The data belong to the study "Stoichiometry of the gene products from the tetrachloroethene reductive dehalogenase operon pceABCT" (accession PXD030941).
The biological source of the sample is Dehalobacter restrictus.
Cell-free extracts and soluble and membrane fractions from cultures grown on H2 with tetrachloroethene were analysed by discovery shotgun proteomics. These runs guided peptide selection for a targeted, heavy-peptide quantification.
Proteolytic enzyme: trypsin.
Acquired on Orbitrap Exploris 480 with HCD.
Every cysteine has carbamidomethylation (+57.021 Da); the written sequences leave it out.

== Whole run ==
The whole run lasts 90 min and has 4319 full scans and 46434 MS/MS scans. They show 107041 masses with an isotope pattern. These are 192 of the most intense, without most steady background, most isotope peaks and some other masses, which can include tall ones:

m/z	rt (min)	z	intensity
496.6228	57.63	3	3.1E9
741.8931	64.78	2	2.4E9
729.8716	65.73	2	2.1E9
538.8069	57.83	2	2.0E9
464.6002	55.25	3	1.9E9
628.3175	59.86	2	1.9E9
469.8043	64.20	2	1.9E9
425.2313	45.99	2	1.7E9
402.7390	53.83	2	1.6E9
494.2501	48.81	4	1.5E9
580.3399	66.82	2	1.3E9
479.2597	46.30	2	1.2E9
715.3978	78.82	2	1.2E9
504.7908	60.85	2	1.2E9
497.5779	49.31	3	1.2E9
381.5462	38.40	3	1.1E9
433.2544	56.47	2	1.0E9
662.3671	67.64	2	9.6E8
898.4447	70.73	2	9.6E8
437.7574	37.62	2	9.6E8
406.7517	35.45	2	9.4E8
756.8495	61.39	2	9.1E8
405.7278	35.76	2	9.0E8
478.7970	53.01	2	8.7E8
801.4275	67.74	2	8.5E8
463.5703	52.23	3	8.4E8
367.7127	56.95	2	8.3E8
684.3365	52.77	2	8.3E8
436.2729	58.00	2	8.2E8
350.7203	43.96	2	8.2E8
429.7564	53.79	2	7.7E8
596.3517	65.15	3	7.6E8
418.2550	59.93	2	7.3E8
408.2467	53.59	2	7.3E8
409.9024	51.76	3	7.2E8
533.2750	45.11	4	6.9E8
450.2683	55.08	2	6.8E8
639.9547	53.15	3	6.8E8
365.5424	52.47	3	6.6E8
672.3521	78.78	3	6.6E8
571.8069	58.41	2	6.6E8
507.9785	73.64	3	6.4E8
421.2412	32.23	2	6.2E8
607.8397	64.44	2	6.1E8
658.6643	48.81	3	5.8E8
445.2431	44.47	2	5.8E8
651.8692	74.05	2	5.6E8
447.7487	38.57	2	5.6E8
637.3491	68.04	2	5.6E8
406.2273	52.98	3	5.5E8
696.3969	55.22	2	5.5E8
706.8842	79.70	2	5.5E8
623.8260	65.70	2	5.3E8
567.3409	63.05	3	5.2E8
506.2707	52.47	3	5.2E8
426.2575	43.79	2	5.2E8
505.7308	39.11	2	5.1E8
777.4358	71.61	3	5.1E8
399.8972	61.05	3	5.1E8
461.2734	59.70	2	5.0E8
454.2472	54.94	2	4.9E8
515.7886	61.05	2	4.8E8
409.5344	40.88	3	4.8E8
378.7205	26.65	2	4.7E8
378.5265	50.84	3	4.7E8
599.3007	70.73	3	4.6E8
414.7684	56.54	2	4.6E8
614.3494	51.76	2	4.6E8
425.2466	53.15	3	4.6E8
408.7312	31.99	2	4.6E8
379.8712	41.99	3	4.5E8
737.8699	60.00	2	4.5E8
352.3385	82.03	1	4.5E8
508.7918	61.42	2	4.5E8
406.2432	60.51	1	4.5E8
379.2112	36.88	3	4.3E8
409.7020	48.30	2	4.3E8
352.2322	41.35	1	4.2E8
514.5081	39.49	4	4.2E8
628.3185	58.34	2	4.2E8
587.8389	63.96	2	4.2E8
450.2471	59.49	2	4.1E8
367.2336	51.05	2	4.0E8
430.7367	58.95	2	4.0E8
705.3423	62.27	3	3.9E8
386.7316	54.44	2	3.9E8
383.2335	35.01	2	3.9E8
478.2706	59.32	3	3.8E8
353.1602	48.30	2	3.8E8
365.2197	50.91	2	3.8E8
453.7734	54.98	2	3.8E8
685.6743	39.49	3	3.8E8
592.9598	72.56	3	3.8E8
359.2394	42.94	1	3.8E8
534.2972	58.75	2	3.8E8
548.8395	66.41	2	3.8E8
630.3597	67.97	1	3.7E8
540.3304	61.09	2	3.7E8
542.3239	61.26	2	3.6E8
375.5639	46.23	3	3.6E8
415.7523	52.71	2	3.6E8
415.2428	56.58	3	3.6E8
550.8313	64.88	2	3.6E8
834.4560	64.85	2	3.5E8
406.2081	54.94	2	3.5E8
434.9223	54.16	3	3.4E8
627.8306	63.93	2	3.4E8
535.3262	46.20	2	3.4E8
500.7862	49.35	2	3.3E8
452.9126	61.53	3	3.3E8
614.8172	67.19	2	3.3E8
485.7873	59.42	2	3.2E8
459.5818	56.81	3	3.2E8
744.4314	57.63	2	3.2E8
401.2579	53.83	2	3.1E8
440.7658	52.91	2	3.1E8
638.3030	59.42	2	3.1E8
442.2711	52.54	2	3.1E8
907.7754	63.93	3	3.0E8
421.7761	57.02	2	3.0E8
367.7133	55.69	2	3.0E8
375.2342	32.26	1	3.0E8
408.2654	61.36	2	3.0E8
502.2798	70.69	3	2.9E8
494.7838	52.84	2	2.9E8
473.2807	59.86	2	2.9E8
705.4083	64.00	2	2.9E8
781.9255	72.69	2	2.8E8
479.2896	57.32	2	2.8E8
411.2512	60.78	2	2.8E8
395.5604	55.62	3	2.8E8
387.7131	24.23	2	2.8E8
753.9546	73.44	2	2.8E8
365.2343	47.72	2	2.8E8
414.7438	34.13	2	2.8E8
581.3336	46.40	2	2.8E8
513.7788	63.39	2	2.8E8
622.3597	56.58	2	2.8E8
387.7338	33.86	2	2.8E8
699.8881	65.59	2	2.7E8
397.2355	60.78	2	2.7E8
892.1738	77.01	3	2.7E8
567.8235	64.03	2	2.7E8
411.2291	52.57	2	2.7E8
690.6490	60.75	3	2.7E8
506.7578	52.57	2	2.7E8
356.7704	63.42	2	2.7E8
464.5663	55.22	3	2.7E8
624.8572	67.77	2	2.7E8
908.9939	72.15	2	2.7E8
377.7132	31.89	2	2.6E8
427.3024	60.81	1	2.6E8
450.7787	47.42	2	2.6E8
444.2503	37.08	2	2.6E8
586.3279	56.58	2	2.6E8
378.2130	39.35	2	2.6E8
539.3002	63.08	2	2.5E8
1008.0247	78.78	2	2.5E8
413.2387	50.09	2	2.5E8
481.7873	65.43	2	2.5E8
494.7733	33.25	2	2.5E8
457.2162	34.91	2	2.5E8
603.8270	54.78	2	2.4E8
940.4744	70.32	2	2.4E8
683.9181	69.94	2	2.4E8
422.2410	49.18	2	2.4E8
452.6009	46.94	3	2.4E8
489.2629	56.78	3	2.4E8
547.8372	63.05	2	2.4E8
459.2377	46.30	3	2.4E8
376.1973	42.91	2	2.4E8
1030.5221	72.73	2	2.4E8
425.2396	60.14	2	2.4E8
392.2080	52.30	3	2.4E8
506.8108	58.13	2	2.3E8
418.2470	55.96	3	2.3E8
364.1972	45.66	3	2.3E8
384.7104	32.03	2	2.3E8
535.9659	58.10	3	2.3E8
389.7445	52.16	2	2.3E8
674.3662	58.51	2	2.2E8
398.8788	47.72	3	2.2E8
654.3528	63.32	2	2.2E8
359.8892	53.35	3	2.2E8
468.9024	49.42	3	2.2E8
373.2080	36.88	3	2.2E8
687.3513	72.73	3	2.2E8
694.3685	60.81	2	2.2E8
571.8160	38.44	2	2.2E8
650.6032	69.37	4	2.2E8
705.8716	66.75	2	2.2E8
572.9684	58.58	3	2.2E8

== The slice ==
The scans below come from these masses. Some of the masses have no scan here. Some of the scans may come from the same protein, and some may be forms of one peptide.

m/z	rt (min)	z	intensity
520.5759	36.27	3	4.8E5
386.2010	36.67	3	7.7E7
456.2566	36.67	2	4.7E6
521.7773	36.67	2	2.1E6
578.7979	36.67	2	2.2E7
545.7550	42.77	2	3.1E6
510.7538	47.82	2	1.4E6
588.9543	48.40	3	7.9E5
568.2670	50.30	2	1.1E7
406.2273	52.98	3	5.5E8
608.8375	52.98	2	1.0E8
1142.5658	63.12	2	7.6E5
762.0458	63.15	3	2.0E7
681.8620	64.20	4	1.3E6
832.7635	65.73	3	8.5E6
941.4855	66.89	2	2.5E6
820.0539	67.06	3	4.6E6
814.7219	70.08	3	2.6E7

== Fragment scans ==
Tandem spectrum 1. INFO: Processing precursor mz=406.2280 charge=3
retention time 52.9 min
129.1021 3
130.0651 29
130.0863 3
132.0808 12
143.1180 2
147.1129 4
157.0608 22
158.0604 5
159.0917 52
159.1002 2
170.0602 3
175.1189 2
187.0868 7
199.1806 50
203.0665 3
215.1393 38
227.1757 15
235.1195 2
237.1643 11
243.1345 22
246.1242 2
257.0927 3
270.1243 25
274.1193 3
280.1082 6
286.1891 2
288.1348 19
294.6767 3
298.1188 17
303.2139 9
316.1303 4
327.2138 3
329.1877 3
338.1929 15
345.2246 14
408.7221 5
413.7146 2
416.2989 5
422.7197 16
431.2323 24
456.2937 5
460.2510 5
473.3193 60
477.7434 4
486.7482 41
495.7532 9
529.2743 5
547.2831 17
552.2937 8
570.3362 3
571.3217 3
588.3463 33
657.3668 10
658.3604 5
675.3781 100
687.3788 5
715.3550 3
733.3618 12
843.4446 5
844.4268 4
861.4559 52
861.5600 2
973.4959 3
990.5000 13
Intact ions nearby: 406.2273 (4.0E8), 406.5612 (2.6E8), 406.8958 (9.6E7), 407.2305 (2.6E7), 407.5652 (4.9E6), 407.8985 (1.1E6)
Assignments: 147.1129 y1 | 303.2139 y2 | 416.2989 y3 | 473.3193 y4 | 237.1643 y4^2 | 588.3463 y5 | 294.6767 y5^2 | 675.3781 y6 | 338.1929 y6^2 | 861.4559 y7 | 431.2323 y7^2 | 990.5000 y8 | 495.7532 y8^2 | 552.2937 y9^2 | 227.1757 b2 | 129.1021 y1-18 | 130.0863 y1-17 | 286.1891 y2-17 | 456.2937 y4-17 | 570.3362 y5-18 | 571.3217 y5-17 | 657.3668 y6-18 | 329.1877 y6-18^2 | 843.4446 y7-18 | 844.4268 y7-17 | 422.7197 y7-17^2 | 486.7482 y8-18^2 | 199.1806 a2 | 203.0665 internal-SD | 215.1393 internal-LE-28 | 243.1345 internal-LE | 246.1242 internal-WS-28 | 274.1193 internal-WS | 288.1348 internal-EW-28 | 298.1188 internal-EW-18 | 316.1303 internal-EW | 327.2138 internal-GIR | 159.0917 Imm-W
Assignment: ILEWSDGIRK
Match confidence: confident
From: Pyruvate, phosphate dikinase (GQ588_03370, A0A857DGC1)

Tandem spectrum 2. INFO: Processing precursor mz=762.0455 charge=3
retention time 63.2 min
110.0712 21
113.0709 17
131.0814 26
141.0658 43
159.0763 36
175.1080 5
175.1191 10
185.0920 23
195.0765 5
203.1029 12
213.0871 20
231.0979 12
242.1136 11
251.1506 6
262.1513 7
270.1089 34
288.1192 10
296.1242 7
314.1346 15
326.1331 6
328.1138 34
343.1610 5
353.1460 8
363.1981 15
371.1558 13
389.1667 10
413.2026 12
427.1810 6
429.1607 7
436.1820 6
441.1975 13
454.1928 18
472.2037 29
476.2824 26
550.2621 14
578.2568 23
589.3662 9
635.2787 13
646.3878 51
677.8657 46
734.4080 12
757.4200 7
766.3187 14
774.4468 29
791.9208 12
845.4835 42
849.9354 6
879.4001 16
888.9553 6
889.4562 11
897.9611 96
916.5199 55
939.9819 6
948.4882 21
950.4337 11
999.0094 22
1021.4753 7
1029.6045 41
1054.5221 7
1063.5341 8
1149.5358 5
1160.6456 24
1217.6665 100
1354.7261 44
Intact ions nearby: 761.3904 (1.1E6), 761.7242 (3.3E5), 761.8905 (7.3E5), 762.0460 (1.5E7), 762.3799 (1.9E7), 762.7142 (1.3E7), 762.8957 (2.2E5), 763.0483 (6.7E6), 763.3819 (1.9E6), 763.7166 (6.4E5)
Assignments: 175.1191 y1 | 262.1513 y2 | 363.1981 y3 | 476.2824 y4 | 589.3662 y5 | 646.3878 y6 | 774.4468 y7 | 845.4835 y8 | 916.5199 y9 | 1029.6045 y10 | 1160.6456 y11 | 1217.6665 y12 | 1354.7261 y13 | 677.8657 y13^2 | 734.4080 y14^2 | 791.9208 y15^2 | 897.9611 y17^2 | 948.4882 y18^2 | 999.0094 y19^2 | 1063.5341 y20^2 | 159.0763 b2 | 288.1192 b3 | 389.1667 b4 | 757.4200 y7-17 | 888.9553 y17-18^2 | 889.4562 y17-17^2 | 1054.5221 y20-18^2 | 141.0658 b2-18 | 270.1089 b3-18 | 371.1558 b4-18 | 472.2037 b5-18 | 131.0814 a2 | 175.1080 internal-TT-28 | 185.0920 internal-PD-28 | 203.1029 internal-TT | 213.0871 internal-PD | 231.0979 internal-TE | 251.1506 internal-IH | 296.1242 internal-TPD-18 | 314.1346 internal-TPD | 328.1138 internal-PDD | 429.1607 internal-TPDD | 441.1975 internal-PDDI | 578.2568 internal-PDDIH | 635.2787 internal-PDDIHG | 110.0712 Imm-H
Assignment: GTETTPDDIHGMLAAQGILTSR
Match confidence: confident
From: Pyruvate, phosphate dikinase (GQ588_03370, A0A857DGC1)

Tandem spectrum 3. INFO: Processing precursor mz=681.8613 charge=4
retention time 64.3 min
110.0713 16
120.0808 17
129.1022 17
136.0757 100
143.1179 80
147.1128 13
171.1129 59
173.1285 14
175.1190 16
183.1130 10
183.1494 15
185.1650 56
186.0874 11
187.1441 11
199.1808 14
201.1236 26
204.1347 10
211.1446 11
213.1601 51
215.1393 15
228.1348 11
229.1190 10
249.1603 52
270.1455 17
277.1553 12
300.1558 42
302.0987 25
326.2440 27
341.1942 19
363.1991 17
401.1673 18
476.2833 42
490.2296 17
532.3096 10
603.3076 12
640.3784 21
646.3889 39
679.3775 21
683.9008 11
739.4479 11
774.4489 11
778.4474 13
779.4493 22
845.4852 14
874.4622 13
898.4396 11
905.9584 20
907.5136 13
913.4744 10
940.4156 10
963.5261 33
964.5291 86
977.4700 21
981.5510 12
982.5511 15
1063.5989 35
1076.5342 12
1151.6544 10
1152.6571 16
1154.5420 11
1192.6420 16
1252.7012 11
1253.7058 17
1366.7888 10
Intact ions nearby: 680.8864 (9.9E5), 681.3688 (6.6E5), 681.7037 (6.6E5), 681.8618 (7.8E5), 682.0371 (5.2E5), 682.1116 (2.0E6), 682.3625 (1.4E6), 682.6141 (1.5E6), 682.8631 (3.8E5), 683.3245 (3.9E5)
Compared with scan 2, this peptide measures about 440.30 Da heavier. Recurring here: that scan's y1, y3, y4, y6, y7 and y8.
Assignments: 175.1190 y1 | 363.1991 y3 | 476.2833 y4 | 646.3889 y6 | 774.4489 y7 | 845.4852 y8 | 905.9584 y17^2 | 213.1601 b2 | 326.2440 b3 | 185.1650 a2 | 110.0713 Imm-H
Assignment: VILVGTETTPDDIHGM(ox)LAAQGILTSR
Match confidence: probable
From: Pyruvate, phosphate dikinase (GQ588_03370, A0A857DGC1)
Probable second peptide in the scan: GIEVGQVFNLGTK (2+), giving 147.1128 y1 | 171.1129 b2 | 300.1558 b3 | 532.3096 y5 | 679.3775 y6 | 778.4474 y7 | 963.5261 y9

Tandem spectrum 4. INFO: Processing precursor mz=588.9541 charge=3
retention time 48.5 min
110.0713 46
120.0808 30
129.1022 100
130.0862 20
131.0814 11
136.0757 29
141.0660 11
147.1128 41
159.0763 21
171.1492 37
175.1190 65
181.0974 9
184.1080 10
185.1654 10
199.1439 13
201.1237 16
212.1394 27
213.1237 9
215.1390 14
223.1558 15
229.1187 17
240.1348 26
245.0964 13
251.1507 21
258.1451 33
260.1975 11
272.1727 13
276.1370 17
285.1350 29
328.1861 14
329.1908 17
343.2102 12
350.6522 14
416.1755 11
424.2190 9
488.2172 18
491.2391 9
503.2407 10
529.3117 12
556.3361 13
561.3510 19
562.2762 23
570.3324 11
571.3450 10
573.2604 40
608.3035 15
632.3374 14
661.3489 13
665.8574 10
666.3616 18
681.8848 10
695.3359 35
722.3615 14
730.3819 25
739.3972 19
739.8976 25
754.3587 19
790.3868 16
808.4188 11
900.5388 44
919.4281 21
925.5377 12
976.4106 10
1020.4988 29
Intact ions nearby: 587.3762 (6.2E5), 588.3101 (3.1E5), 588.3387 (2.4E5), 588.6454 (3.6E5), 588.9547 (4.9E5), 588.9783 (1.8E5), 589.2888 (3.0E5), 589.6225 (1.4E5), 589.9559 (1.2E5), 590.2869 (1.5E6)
Assignments: 147.1128 y1 | 608.3035 y5 | 695.3359 y6 | 808.4188 y7 | 1020.4988 y9 | 754.3587 y13^2 | 503.2407 y13^3 | 159.0763 b2 | 258.1451 b3 | 129.1022 y1-18 | 130.0862 y1-17 | 722.3615 y13-64^2 | 141.0660 b2-18 | 240.1348 b3-18 | 131.0814 a2 | 488.2172 internal-PM(ox)KD | 120.0808 Imm-F
Assignment: GTVPM(ox)KDPDLSGEFQK
Match confidence: probable
From: Pyruvate, phosphate dikinase (GQ588_03370, A0A857DGC1)

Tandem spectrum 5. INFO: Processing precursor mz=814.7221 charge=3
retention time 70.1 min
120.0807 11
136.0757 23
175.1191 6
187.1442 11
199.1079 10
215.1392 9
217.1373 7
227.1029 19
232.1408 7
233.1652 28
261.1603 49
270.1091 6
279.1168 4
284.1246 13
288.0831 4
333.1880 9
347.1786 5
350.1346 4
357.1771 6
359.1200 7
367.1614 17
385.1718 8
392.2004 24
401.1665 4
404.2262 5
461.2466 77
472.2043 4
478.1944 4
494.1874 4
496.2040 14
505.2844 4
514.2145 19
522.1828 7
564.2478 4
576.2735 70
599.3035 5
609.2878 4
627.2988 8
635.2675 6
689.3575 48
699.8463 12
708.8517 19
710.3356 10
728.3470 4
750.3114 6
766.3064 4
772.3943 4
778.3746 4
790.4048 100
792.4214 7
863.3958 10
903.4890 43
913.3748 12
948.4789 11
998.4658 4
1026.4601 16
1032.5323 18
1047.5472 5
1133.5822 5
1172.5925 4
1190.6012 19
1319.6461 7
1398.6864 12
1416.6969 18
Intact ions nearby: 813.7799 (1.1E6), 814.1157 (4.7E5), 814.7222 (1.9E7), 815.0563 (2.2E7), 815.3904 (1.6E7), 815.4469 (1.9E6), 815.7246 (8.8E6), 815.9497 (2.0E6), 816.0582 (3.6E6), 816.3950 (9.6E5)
Assignments: 175.1191 y1 | 232.1408 y2 | 333.1880 y3 | 404.2262 y4 | 461.2466 y5 | 576.2735 y6 | 689.3575 y7 | 790.4048 y8 | 903.4890 y9 | 1032.5323 y10 | 1133.5822 y11 | 1190.6012 y12 | 1319.6461 y13 | 1416.6969 y14 | 708.8517 y14^2 | 261.1603 b2 | 392.2004 b3 | 505.2844 b4 | 863.3958 b8 | 1026.4601 b9 | 772.3943 y8-18 | 1172.5925 y12-18 | 1398.6864 y14-18 | 699.8463 y14-18^2 | 233.1652 a2 | 998.4658 a9 | 187.1442 internal-IT-28 | 199.1079 internal-PE-28 | 215.1392 internal-IT | 227.1029 internal-PE | 279.1168 internal-FM | 284.1246 internal-PEG | 288.0831 internal-GDD | 350.1346 internal-DAY | 357.1771 internal-IDGA | 359.1200 internal-GDDA | 385.1718 internal-PEGT | 401.1665 internal-IGDD | 514.2145 internal-PEGTE | 627.2988 internal-PEGTEI | 120.0807 Imm-F | 136.0757 Imm-Y
Assignment: IFMIGDDAYPEGTEITIDGATGR
Match confidence: confident
From: Pyruvate, phosphate dikinase (GQ588_03370, A0A857DGC1)

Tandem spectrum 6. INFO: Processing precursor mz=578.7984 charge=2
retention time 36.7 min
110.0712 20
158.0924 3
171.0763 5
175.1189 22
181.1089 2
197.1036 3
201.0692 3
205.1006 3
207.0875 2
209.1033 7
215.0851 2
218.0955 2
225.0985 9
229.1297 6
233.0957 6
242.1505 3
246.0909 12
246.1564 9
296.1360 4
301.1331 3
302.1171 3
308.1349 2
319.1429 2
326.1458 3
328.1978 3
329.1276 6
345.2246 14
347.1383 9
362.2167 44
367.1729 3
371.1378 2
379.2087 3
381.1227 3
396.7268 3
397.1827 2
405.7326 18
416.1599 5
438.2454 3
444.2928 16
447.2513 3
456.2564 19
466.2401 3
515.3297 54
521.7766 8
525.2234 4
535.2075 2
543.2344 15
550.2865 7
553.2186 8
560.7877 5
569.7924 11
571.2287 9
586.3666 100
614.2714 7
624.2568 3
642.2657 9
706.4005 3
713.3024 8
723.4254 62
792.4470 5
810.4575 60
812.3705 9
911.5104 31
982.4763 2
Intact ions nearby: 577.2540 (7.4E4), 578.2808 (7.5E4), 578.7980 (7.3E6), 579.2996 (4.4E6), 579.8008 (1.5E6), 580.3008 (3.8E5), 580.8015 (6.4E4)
Assignments: 175.1189 y1 | 246.1564 y2 | 345.2246 y3 | 444.2928 y4 | 515.3297 y5 | 586.3666 y6 | 723.4254 y7 | 362.2167 y7^2 | 810.4575 y8 | 405.7326 y8^2 | 911.5104 y9 | 456.2564 y9^2 | 521.7766 y10^2 | 550.2865 y11^2 | 246.0909 b3 | 347.1383 b4 | 571.2287 b6 | 642.2657 b7 | 713.3024 b8 | 812.3705 b9 | 982.4763 b11 | 158.0924 y1-17 | 229.1297 y2-17 | 328.1978 y3-17 | 706.4005 y7-17 | 792.4470 y8-18 | 396.7268 y8-18^2 | 447.2513 y9-18^2 | 329.1276 b4-18 | 416.1599 b5-18 | 553.2186 b6-18 | 624.2568 b7-18 | 218.0955 a3 | 319.1429 a4 | 543.2344 a6 | 614.2714 a7 | 569.7924 p-18^2 | 181.1089 internal-HA-28 | 197.1036 internal-SH-28 | 205.1006 internal-MT-28 | 207.0875 internal-SH-18 | 209.1033 internal-HA | 215.0851 internal-MT-18 | 225.0985 internal-SH | 233.0957 internal-MT | 242.1505 internal-AAV | 296.1360 internal-SHA | 308.1349 internal-TSH-18 | 326.1458 internal-TSH | 367.1729 internal-SHAA | 379.2087 internal-HAAV | 397.1827 internal-TSHA | 110.0712 Imm-H
Assignment: GGMTSHAAVVAR
Match confidence: confident
From: Pyruvate, phosphate dikinase (GQ588_03370, A0A857DGC1)

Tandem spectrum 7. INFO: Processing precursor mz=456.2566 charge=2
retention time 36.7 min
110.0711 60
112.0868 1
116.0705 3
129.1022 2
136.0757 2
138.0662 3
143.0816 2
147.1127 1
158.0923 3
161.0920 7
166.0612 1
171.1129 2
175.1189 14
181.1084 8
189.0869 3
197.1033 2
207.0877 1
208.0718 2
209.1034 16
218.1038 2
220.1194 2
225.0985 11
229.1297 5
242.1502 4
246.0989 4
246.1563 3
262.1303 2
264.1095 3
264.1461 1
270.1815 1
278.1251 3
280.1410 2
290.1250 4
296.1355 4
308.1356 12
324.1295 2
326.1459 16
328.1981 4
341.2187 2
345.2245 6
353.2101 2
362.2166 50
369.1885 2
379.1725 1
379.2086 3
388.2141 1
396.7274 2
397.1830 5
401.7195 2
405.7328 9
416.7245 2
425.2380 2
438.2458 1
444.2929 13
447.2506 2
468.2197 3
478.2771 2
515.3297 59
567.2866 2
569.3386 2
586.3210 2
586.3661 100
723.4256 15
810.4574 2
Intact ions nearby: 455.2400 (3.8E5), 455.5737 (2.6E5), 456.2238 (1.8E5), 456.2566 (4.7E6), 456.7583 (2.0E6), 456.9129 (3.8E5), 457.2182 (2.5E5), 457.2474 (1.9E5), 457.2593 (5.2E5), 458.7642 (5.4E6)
Compared with scan 6, this peptide measures about 245.08 Da lighter. The two peak together, so the shorter may have broken off the longer in the ion source. Recurring here: that scan's y3, y4, y5, y6, y7, y7^2, y8 and y8^2. Moved by the same mass: that scan's b6 to 326.1459 (b3 here), b7 to 397.1830 (b4 here), b8 to 468.2197 (b5 here), b9 to 567.2866 (b6 here).
Assignments: 175.1189 y1 | 246.1563 y2 | 345.2245 y3 | 444.2929 y4 | 515.3297 y5 | 586.3661 y6 | 723.4256 y7 | 362.2166 y7^2 | 810.4574 y8 | 405.7328 y8^2 | 189.0869 b2 | 326.1459 b3 | 397.1830 b4 | 468.2197 b5 | 567.2866 b6 | 158.0923 y1-17 | 229.1297 y2-17 | 328.1981 y3-17 | 569.3386 y6-17 | 396.7274 y8-18^2 | 308.1356 b3-18 | 379.1725 b4-18 | 161.0920 a2 | 369.1885 a4 | 447.2506 p-18^2 | 143.0816 internal-AA | 171.1129 internal-AV | 181.1084 internal-HA-28 | 197.1033 internal-SH-28 | 207.0877 internal-SH-18 | 209.1034 internal-HA | 225.0985 internal-SH | 242.1502 internal-AAV | 270.1815 internal-AVV | 278.1251 internal-SHA-18 | 280.1410 internal-HAA | 296.1355 internal-SHA | 341.2187 internal-AAVV | 379.2086 internal-HAAV | 110.0711 Imm-H | 112.0868 Imm-R-17
Assignment: TSHAAVVAR
Match confidence: confident
From: Pyruvate, phosphate dikinase (GQ588_03370, A0A857DGC1)

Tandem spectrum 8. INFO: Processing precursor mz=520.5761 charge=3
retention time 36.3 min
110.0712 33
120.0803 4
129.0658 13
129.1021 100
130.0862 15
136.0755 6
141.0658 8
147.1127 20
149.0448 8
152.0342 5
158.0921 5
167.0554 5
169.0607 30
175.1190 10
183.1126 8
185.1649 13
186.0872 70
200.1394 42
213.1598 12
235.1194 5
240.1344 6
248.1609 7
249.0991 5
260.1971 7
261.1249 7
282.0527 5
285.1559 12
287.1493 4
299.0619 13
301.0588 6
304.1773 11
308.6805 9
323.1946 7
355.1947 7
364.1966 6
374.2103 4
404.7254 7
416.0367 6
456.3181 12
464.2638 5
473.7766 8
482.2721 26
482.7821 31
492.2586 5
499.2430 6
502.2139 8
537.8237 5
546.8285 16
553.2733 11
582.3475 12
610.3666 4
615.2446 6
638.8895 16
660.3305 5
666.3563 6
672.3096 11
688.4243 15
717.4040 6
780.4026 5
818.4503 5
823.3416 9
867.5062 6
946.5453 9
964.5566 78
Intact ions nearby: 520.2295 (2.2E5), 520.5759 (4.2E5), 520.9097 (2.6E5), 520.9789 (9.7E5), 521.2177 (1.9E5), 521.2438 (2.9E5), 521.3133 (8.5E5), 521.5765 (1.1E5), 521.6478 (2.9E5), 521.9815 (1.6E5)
Assignments: 147.1127 y1 | 260.1971 y2 | 823.3416 y7 | 615.2446 b11^2 | 129.1021 y1-18 | 130.0862 y1-17 | 499.2430 p-64^3 | 110.0712 Imm-H
Assignment: HM(ox)GKPAVCGCDALK
Match confidence: probable
From: Pyruvate, phosphate dikinase (GQ588_03370, A0A857DGC1)
Probable second peptide in the scan: GQVLAKPGSIKPHTK (3+), giving 186.0872 b2 | 248.1609 y2 | 285.1559 b3 | 482.2721 y4 | 610.3666 y5 | 867.5062 y8 | 964.5566 y9

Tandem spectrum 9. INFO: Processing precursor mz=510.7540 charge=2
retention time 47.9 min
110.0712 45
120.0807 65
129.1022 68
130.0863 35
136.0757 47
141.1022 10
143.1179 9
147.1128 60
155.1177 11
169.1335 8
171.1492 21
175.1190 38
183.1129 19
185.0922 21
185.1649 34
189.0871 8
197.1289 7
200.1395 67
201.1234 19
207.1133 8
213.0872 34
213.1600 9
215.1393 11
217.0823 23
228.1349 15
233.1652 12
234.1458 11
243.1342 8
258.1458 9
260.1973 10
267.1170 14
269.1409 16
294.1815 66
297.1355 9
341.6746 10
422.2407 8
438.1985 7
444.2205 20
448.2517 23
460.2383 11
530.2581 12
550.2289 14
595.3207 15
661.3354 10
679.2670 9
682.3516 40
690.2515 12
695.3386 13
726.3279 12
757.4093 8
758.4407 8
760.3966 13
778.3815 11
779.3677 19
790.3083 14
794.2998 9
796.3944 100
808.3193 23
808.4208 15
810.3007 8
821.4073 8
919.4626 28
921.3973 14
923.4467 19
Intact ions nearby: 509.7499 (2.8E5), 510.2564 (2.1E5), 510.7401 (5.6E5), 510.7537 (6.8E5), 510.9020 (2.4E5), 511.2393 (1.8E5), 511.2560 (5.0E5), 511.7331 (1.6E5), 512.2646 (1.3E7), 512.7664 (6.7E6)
Against scan 4, this peptide measures about 744.35 Da lighter. Shared peaks include scan 4's y1, y6 and y7.
Assignments: 147.1128 y1 | 422.2407 y3 | 695.3386 y6 | 808.4208 y7 | 923.4467 y8 | 213.0872 b2 | 129.1022 y1-18 | 130.0863 y1-17 | 258.1458 y2-17 | 185.0922 a2 | 120.0807 Imm-F
Assignment: PDLSGEFQK
Match confidence: confident
From: Pyruvate, phosphate dikinase (GQ588_03370, A0A857DGC1)

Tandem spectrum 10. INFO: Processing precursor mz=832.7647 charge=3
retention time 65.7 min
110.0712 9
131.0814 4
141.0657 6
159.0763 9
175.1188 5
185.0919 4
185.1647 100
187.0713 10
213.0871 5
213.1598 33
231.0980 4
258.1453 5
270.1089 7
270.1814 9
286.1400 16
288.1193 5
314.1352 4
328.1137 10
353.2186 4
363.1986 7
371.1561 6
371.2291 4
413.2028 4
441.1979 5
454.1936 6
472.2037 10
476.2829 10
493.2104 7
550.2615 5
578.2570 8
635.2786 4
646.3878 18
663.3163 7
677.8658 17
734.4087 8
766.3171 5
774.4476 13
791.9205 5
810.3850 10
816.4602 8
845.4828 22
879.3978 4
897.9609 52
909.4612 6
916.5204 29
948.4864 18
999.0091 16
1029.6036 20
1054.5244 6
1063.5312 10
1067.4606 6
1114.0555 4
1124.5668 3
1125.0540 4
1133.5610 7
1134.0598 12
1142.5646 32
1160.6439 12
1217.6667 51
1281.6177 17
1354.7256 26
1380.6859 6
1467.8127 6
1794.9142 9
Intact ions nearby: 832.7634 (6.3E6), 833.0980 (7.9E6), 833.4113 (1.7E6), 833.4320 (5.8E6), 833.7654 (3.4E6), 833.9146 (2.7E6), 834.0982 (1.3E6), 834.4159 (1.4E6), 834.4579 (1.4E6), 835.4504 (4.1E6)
Compared with scan 2, this peptide measures about 212.16 Da heavier. The peaks in common include scan 2's y13, y13^2, y14^2, y15^2, y17^2, y18^2, y19^2 and y20^2. Shifted by that mass: scan 2's b2 to 371.2291 (b4 here).
Assignments: 175.1188 y1 | 363.1986 y3 | 476.2829 y4 | 646.3878 y6 | 774.4476 y7 | 845.4828 y8 | 916.5204 y9 | 1029.6036 y10 | 1160.6439 y11 | 1217.6667 y12 | 1354.7256 y13 | 677.8658 y13^2 | 1467.8127 y14 | 734.4087 y14^2 | 791.9205 y15^2 | 1794.9142 y17 | 897.9609 y17^2 | 948.4864 y18^2 | 999.0091 y19^2 | 1063.5312 y20^2 | 1114.0555 y21^2 | 213.1598 b2 | 270.1814 b3 | 371.2291 b4 | 1142.5646 b11 | 1054.5244 y20-18^2 | 1133.5610 y22-18^2 | 1134.0598 y22-17^2 | 353.2186 b4-18 | 185.1647 a2 | 131.0814 internal-GT-28 | 141.0657 internal-GT-18 | 159.0763 internal-GT | 185.0919 internal-PD-28 | 213.0871 internal-PD | 231.0980 internal-TE | 258.1453 internal-VGT | 270.1089 internal-GTE-18 | 288.1193 internal-GTE | 314.1352 internal-TPD | 328.1137 internal-PDD | 441.1979 internal-PDDI | 578.2570 internal-PDDIH | 635.2786 internal-PDDIHG | 110.0712 Imm-H
Assignment: LVGTETTPDDIHGMLAAQGILTSR
Match confidence: confident
From: Pyruvate, phosphate dikinase (GQ588_03370, A0A857DGC1)

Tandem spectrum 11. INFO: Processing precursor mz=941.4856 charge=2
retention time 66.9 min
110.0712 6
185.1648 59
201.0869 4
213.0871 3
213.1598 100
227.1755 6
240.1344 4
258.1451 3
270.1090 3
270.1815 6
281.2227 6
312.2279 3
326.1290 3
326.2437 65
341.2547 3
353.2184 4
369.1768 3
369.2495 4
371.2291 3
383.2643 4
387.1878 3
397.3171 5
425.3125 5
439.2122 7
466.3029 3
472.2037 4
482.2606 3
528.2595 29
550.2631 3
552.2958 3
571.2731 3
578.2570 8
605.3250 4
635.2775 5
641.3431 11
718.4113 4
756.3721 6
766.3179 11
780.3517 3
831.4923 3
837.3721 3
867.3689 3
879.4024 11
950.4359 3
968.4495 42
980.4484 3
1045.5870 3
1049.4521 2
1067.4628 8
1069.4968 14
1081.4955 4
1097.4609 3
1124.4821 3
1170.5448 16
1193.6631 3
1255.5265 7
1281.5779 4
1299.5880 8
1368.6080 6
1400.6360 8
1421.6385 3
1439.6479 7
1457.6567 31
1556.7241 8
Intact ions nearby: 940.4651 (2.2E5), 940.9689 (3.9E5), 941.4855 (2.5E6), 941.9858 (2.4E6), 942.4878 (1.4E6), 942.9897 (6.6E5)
Assignments: 528.2595 y5 | 641.3431 y6 | 756.3721 y7 | 968.4495 y9 | 1069.4968 y10 | 1170.5448 y11 | 1299.5880 y12 | 1400.6360 y13 | 1457.6567 y14 | 1556.7241 y15 | 213.1598 b2 | 326.2437 b3 | 425.3125 b4 | 950.4359 y9-18 | 1281.5779 y12-18 | 1439.6479 y14-18 | 185.1648 a2 | 397.3171 a4 | 213.0871 internal-PD | 227.1755 internal-IL | 240.1344 internal-VGT-18 | 258.1451 internal-VGT | 270.1815 internal-LVG | 326.1290 internal-HGM | 371.2291 internal-LVGT | 383.2643 internal-ILVG | 387.1878 internal-VGTE | 439.2122 internal-IHGM | 578.2570 internal-PDDIH | 635.2775 internal-PDDIHG | 110.0712 Imm-H
Assignment: VILVGTETTPDDIHGMLA
Match confidence: confident
From: Pyruvate, phosphate dikinase (GQ588_03370, A0A857DGC1)

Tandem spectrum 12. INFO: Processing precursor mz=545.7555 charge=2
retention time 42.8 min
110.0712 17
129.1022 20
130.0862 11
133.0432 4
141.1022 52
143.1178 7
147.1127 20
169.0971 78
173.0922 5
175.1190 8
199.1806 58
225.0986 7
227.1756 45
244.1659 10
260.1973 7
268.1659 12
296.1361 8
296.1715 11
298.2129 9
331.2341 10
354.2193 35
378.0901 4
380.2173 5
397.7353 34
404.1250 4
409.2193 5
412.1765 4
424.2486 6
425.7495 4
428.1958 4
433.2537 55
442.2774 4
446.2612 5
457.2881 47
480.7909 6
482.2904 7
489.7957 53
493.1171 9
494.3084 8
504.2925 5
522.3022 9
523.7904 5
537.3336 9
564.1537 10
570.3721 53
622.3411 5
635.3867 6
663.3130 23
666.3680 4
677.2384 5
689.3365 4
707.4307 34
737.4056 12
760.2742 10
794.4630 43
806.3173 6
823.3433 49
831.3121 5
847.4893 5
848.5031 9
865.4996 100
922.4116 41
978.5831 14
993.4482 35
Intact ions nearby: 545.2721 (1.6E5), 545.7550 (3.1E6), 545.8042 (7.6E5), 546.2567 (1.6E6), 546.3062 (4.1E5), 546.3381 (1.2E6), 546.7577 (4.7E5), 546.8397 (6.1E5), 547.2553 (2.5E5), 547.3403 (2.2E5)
Relative to scan 8, this peptide measures about 469.21 Da lighter. The peaks in common include that scan's y1, y2 and y7.
Assignments: 147.1127 y1 | 260.1973 y2 | 331.2341 y3 | 446.2612 y4 | 663.3130 y6 | 823.3433 y7 | 412.1765 y7^2 | 922.4116 y8 | 993.4482 y9 | 169.0971 b2 | 268.1659 b3 | 428.1958 b4 | 760.2742 b7 | 831.3121 b8 | 129.1022 y1-18 | 130.0862 y1-17 | 806.3173 y7-17 | 141.1022 a2 | 378.0901 internal-CGC | 404.1250 internal-GCDA | 493.1171 internal-CGCD | 133.0432 Imm-C(cam)
Assignment: PAVCGCDALK
Match confidence: confident
From: Pyruvate, phosphate dikinase (GQ588_03370, A0A857DGC1)

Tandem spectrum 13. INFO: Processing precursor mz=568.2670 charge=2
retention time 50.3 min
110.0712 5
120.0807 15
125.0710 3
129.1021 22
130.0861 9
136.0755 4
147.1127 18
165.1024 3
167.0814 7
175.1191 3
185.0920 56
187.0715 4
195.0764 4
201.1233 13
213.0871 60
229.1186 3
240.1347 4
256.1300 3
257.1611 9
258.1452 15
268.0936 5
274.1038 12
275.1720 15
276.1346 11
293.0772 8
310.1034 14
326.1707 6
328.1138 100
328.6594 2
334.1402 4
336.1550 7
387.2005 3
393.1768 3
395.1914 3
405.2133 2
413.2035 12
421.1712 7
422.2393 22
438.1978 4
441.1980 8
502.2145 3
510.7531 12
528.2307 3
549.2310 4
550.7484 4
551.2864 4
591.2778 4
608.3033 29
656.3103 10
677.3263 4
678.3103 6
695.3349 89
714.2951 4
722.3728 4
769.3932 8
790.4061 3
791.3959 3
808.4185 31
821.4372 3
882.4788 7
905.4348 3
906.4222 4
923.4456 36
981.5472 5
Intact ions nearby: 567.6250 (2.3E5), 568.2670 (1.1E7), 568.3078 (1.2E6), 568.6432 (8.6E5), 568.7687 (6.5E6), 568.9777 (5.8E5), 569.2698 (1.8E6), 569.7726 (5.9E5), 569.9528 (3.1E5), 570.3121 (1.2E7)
Compared with scan 9, the neutral mass is about 115.03 Da heavier. The peaks in common include scan 9's y1, y3, y6, y7 and y8. Moved by the same mass: that scan's b2 to 328.1138 (b3 here).
Assignments: 147.1127 y1 | 275.1720 y2 | 422.2393 y3 | 551.2864 y4 | 608.3033 y5 | 695.3349 y6 | 808.4185 y7 | 923.4456 y8 | 510.7531 y9^2 | 213.0871 b2 | 328.1138 b3 | 441.1980 b4 | 528.2307 b5 | 714.2951 b7 | 129.1021 y1-18 | 130.0861 y1-17 | 257.1611 y2-18 | 258.1452 y2-17 | 405.2133 y3-17 | 591.2778 y5-17 | 677.3263 y6-18 | 678.3103 y6-17 | 790.4061 y7-18 | 791.3959 y7-17 | 905.4348 y8-18 | 906.4222 y8-17 | 195.0764 b2-18 | 310.1034 b3-18 | 185.0920 a2 | 413.2035 a4 | 187.0715 internal-GE | 201.1233 internal-LS | 229.1186 internal-DL | 274.1038 internal-SGE | 276.1346 internal-FQ | 326.1707 internal-PDL | 334.1402 internal-GEF | 421.1712 internal-SGEF | 120.0807 Imm-F
Assignment: DPDLSGEFQK
Match confidence: confident
From: Pyruvate, phosphate dikinase (GQ588_03370, A0A857DGC1)

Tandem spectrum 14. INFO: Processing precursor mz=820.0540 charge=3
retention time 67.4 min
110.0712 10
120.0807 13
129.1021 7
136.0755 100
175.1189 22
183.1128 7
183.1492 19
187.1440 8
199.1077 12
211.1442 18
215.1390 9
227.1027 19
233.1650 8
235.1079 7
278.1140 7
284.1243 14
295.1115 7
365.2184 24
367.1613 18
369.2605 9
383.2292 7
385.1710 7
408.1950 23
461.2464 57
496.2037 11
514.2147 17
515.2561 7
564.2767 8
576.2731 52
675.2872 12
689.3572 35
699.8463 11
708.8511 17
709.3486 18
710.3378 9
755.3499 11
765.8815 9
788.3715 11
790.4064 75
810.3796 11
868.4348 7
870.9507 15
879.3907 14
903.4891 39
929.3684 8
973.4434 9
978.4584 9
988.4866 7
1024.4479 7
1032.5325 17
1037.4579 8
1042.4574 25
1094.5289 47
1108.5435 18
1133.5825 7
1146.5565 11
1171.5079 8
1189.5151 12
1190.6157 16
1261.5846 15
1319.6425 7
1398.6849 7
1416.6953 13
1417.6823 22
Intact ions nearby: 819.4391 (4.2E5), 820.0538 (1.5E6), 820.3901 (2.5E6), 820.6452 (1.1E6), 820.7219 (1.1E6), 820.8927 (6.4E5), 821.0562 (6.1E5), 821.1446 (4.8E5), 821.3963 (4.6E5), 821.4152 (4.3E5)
Relative to scan 5, this peptide measures about 16.00 Da heavier. Shared peaks include that scan's y7, y8, y9, y10, y11, y13, y14 and y14^2. Moved by the same mass: scan 5's b3 to 408.1950, b8 to 879.3907, b9 to 1042.4574.
Assignments: 175.1189 y1 | 461.2464 y5 | 576.2731 y6 | 689.3572 y7 | 790.4064 y8 | 903.4891 y9 | 1032.5325 y10 | 1133.5825 y11 | 1319.6425 y13 | 1416.6953 y14 | 708.8511 y14^2 | 408.1950 b3 | 879.3907 b8 | 1042.4574 b9 | 1398.6849 y14-18 | 699.8463 y14-18^2 | 978.4584 b9-64 | 1024.4479 b9-18 | 233.1650 a2 | 187.1440 internal-IT-28 | 199.1077 internal-PE-28 | 215.1390 internal-IT | 227.1027 internal-PE | 235.1079 internal-AY | 284.1243 internal-PEG | 295.1115 internal-FM(ox) | 385.1710 internal-PEGT | 514.2147 internal-PEGTE | 120.0807 Imm-F | 136.0755 Imm-Y | 709.3486 y14^2 isotope
Assignment: IFM(ox)IGDDAYPEGTEITIDGATGR
Match confidence: confident
From: Pyruvate, phosphate dikinase (GQ588_03370, A0A857DGC1)

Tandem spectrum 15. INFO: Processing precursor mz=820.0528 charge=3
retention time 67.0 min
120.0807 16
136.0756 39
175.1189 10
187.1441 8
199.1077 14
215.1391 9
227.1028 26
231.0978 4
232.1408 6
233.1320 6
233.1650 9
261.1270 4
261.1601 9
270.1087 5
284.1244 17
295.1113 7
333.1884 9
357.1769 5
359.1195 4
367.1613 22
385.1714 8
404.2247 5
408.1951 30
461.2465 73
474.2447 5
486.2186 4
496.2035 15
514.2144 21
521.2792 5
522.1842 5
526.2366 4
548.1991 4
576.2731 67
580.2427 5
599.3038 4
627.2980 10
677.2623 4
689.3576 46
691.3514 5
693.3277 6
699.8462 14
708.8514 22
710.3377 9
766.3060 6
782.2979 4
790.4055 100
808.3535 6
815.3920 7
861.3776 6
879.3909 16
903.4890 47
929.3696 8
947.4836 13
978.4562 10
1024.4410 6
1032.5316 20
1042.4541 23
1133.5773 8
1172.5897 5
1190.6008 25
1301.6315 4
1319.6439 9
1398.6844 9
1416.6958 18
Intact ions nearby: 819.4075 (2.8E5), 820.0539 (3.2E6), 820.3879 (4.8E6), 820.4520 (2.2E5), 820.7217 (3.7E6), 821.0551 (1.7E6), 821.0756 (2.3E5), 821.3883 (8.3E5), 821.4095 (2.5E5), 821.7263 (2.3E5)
Same precursor as scan 14 and at about the same time. Recurring here: that scan's y7, y8, y9, y10, y11, y13, y14 and y14^2.
Assignments: 175.1189 y1 | 232.1408 y2 | 333.1884 y3 | 404.2247 y4 | 461.2465 y5 | 576.2731 y6 | 689.3576 y7 | 790.4055 y8 | 903.4890 y9 | 1032.5316 y10 | 1133.5773 y11 | 1190.6008 y12 | 1319.6439 y13 | 1416.6958 y14 | 708.8514 y14^2 | 261.1601 b2 | 408.1951 b3 | 521.2792 b4 | 693.3277 b6 | 808.3535 b7 | 879.3909 b8 | 1042.4541 b9 | 1172.5897 y12-18 | 1301.6315 y13-18 | 1398.6844 y14-18 | 699.8462 y14-18^2 | 815.3920 b8-64 | 861.3776 b8-18 | 978.4562 b9-64 | 1024.4410 b9-18 | 233.1650 a2 | 187.1441 internal-IT-28 | 199.1077 internal-PE-28 | 215.1391 internal-IT | 227.1028 internal-PE | 231.0978 internal-TE | 233.1320 internal-M(ox)I-28 | 261.1270 internal-M(ox)I | 284.1244 internal-PEG | 295.1113 internal-FM(ox) | 357.1769 internal-IDGA | 359.1195 internal-GDDA | 385.1714 internal-PEGT | 514.2144 internal-PEGTE | 627.2980 internal-PEGTEI | 120.0807 Imm-F | 136.0756 Imm-Y
Assignment: IFM(ox)IGDDAYPEGTEITIDGATGR
Match confidence: confident
From: Pyruvate, phosphate dikinase (GQ588_03370, A0A857DGC1)

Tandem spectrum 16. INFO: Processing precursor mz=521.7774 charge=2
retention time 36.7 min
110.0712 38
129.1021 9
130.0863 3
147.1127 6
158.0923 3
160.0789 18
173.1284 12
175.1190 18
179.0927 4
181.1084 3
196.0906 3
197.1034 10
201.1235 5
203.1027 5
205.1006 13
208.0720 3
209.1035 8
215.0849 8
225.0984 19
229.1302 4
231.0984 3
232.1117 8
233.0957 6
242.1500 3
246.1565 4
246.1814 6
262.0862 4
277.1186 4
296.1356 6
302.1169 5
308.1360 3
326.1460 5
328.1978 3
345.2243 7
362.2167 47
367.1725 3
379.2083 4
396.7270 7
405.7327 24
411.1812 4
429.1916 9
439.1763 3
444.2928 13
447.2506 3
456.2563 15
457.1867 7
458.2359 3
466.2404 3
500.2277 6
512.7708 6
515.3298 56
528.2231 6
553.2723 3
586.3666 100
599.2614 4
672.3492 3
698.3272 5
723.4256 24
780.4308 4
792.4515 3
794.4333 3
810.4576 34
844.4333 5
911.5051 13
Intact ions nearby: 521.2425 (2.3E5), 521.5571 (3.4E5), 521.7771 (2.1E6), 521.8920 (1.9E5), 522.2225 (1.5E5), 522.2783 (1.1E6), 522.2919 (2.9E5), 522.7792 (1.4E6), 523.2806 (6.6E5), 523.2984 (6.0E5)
Against scan 6, this peptide measures about 114.04 Da lighter. The two peak together, so the shorter may have broken off the longer in the ion source. Shared peaks include scan 6's y5, y6, y7, y7^2, y8, y8^2, y9 and y9^2. Moved by the same mass: scan 6's b4 to 233.0957 (b2 here), b6 to 457.1867 (b4 here), b7 to 528.2231 (b5 here), b8 to 599.2614 (b6 here), b9 to 698.3272 (b7 here).
Assignments: 175.1190 y1 | 246.1565 y2 | 345.2243 y3 | 444.2928 y4 | 515.3298 y5 | 586.3666 y6 | 723.4256 y7 | 362.2167 y7^2 | 810.4576 y8 | 405.7327 y8^2 | 911.5051 y9 | 456.2563 y9^2 | 233.0957 b2 | 457.1867 b4 | 528.2231 b5 | 599.2614 b6 | 698.3272 b7 | 158.0923 y1-17 | 229.1302 y2-17 | 328.1978 y3-17 | 792.4515 y8-18 | 396.7270 y8-18^2 | 447.2506 y9-18^2 | 215.0849 b2-18 | 302.1169 b3-18 | 439.1763 b4-18 | 205.1006 a2 | 429.1916 a4 | 500.2277 a5 | 512.7708 p-18^2 | 181.1084 internal-HA-28 | 197.1034 internal-SH-28 | 209.1035 internal-HA | 225.0984 internal-SH | 242.1500 internal-AAV | 296.1356 internal-SHA | 308.1360 internal-TSH-18 | 326.1460 internal-TSH | 367.1725 internal-SHAA | 379.2083 internal-HAAV | 110.0712 Imm-H
Assignment: MTSHAAVVAR
Match confidence: confident
From: Pyruvate, phosphate dikinase (GQ588_03370, A0A857DGC1)

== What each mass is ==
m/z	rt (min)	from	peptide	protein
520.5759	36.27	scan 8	HM(ox)GKPAVCGCDALK	Pyruvate, phosphate dikinase (A0A857DGC1)
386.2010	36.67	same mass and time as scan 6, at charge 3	GGMTSHAAVVAR	Pyruvate, phosphate dikinase (A0A857DGC1)
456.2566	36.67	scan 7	TSHAAVVAR	Pyruvate, phosphate dikinase (A0A857DGC1)
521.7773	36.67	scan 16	MTSHAAVVAR	Pyruvate, phosphate dikinase (A0A857DGC1)
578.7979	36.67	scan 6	GGMTSHAAVVAR	Pyruvate, phosphate dikinase (A0A857DGC1)
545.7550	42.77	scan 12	PAVCGCDALK	Pyruvate, phosphate dikinase (A0A857DGC1)
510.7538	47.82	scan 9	PDLSGEFQK	Pyruvate, phosphate dikinase (A0A857DGC1)
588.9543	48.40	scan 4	GTVPM(ox)KDPDLSGEFQK	Pyruvate, phosphate dikinase (A0A857DGC1)
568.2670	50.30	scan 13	DPDLSGEFQK	Pyruvate, phosphate dikinase (A0A857DGC1)
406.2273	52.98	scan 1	ILEWSDGIRK	Pyruvate, phosphate dikinase (A0A857DGC1)
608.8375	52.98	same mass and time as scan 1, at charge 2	ILEWSDGIRK	Pyruvate, phosphate dikinase (A0A857DGC1)
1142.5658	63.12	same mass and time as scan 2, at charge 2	GTETTPDDIHGMLAAQGILTSR	Pyruvate, phosphate dikinase (A0A857DGC1)
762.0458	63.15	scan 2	GTETTPDDIHGMLAAQGILTSR	Pyruvate, phosphate dikinase (A0A857DGC1)
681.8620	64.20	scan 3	VILVGTETTPDDIHGM(ox)LAAQGILTSR	Pyruvate, phosphate dikinase (A0A857DGC1)
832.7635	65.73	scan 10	LVGTETTPDDIHGMLAAQGILTSR	Pyruvate, phosphate dikinase (A0A857DGC1)
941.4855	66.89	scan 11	VILVGTETTPDDIHGMLA	Pyruvate, phosphate dikinase (A0A857DGC1)
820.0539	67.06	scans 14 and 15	IFM(ox)IGDDAYPEGTEITIDGATGR	Pyruvate, phosphate dikinase (A0A857DGC1)
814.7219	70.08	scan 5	IFMIGDDAYPEGTEITIDGATGR	Pyruvate, phosphate dikinase (A0A857DGC1)

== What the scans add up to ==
- Scans 1, 2, 3, 4, 5, 6, 7, 8, 9, 10, 11, 12, 13, 14, 15 and 16: 14 peptides of Pyruvate, phosphate dikinase (GQ588_03370, A0A857DGC1). These scans cover residues 423-474, 481-503 and 507-532 of its 887 residues.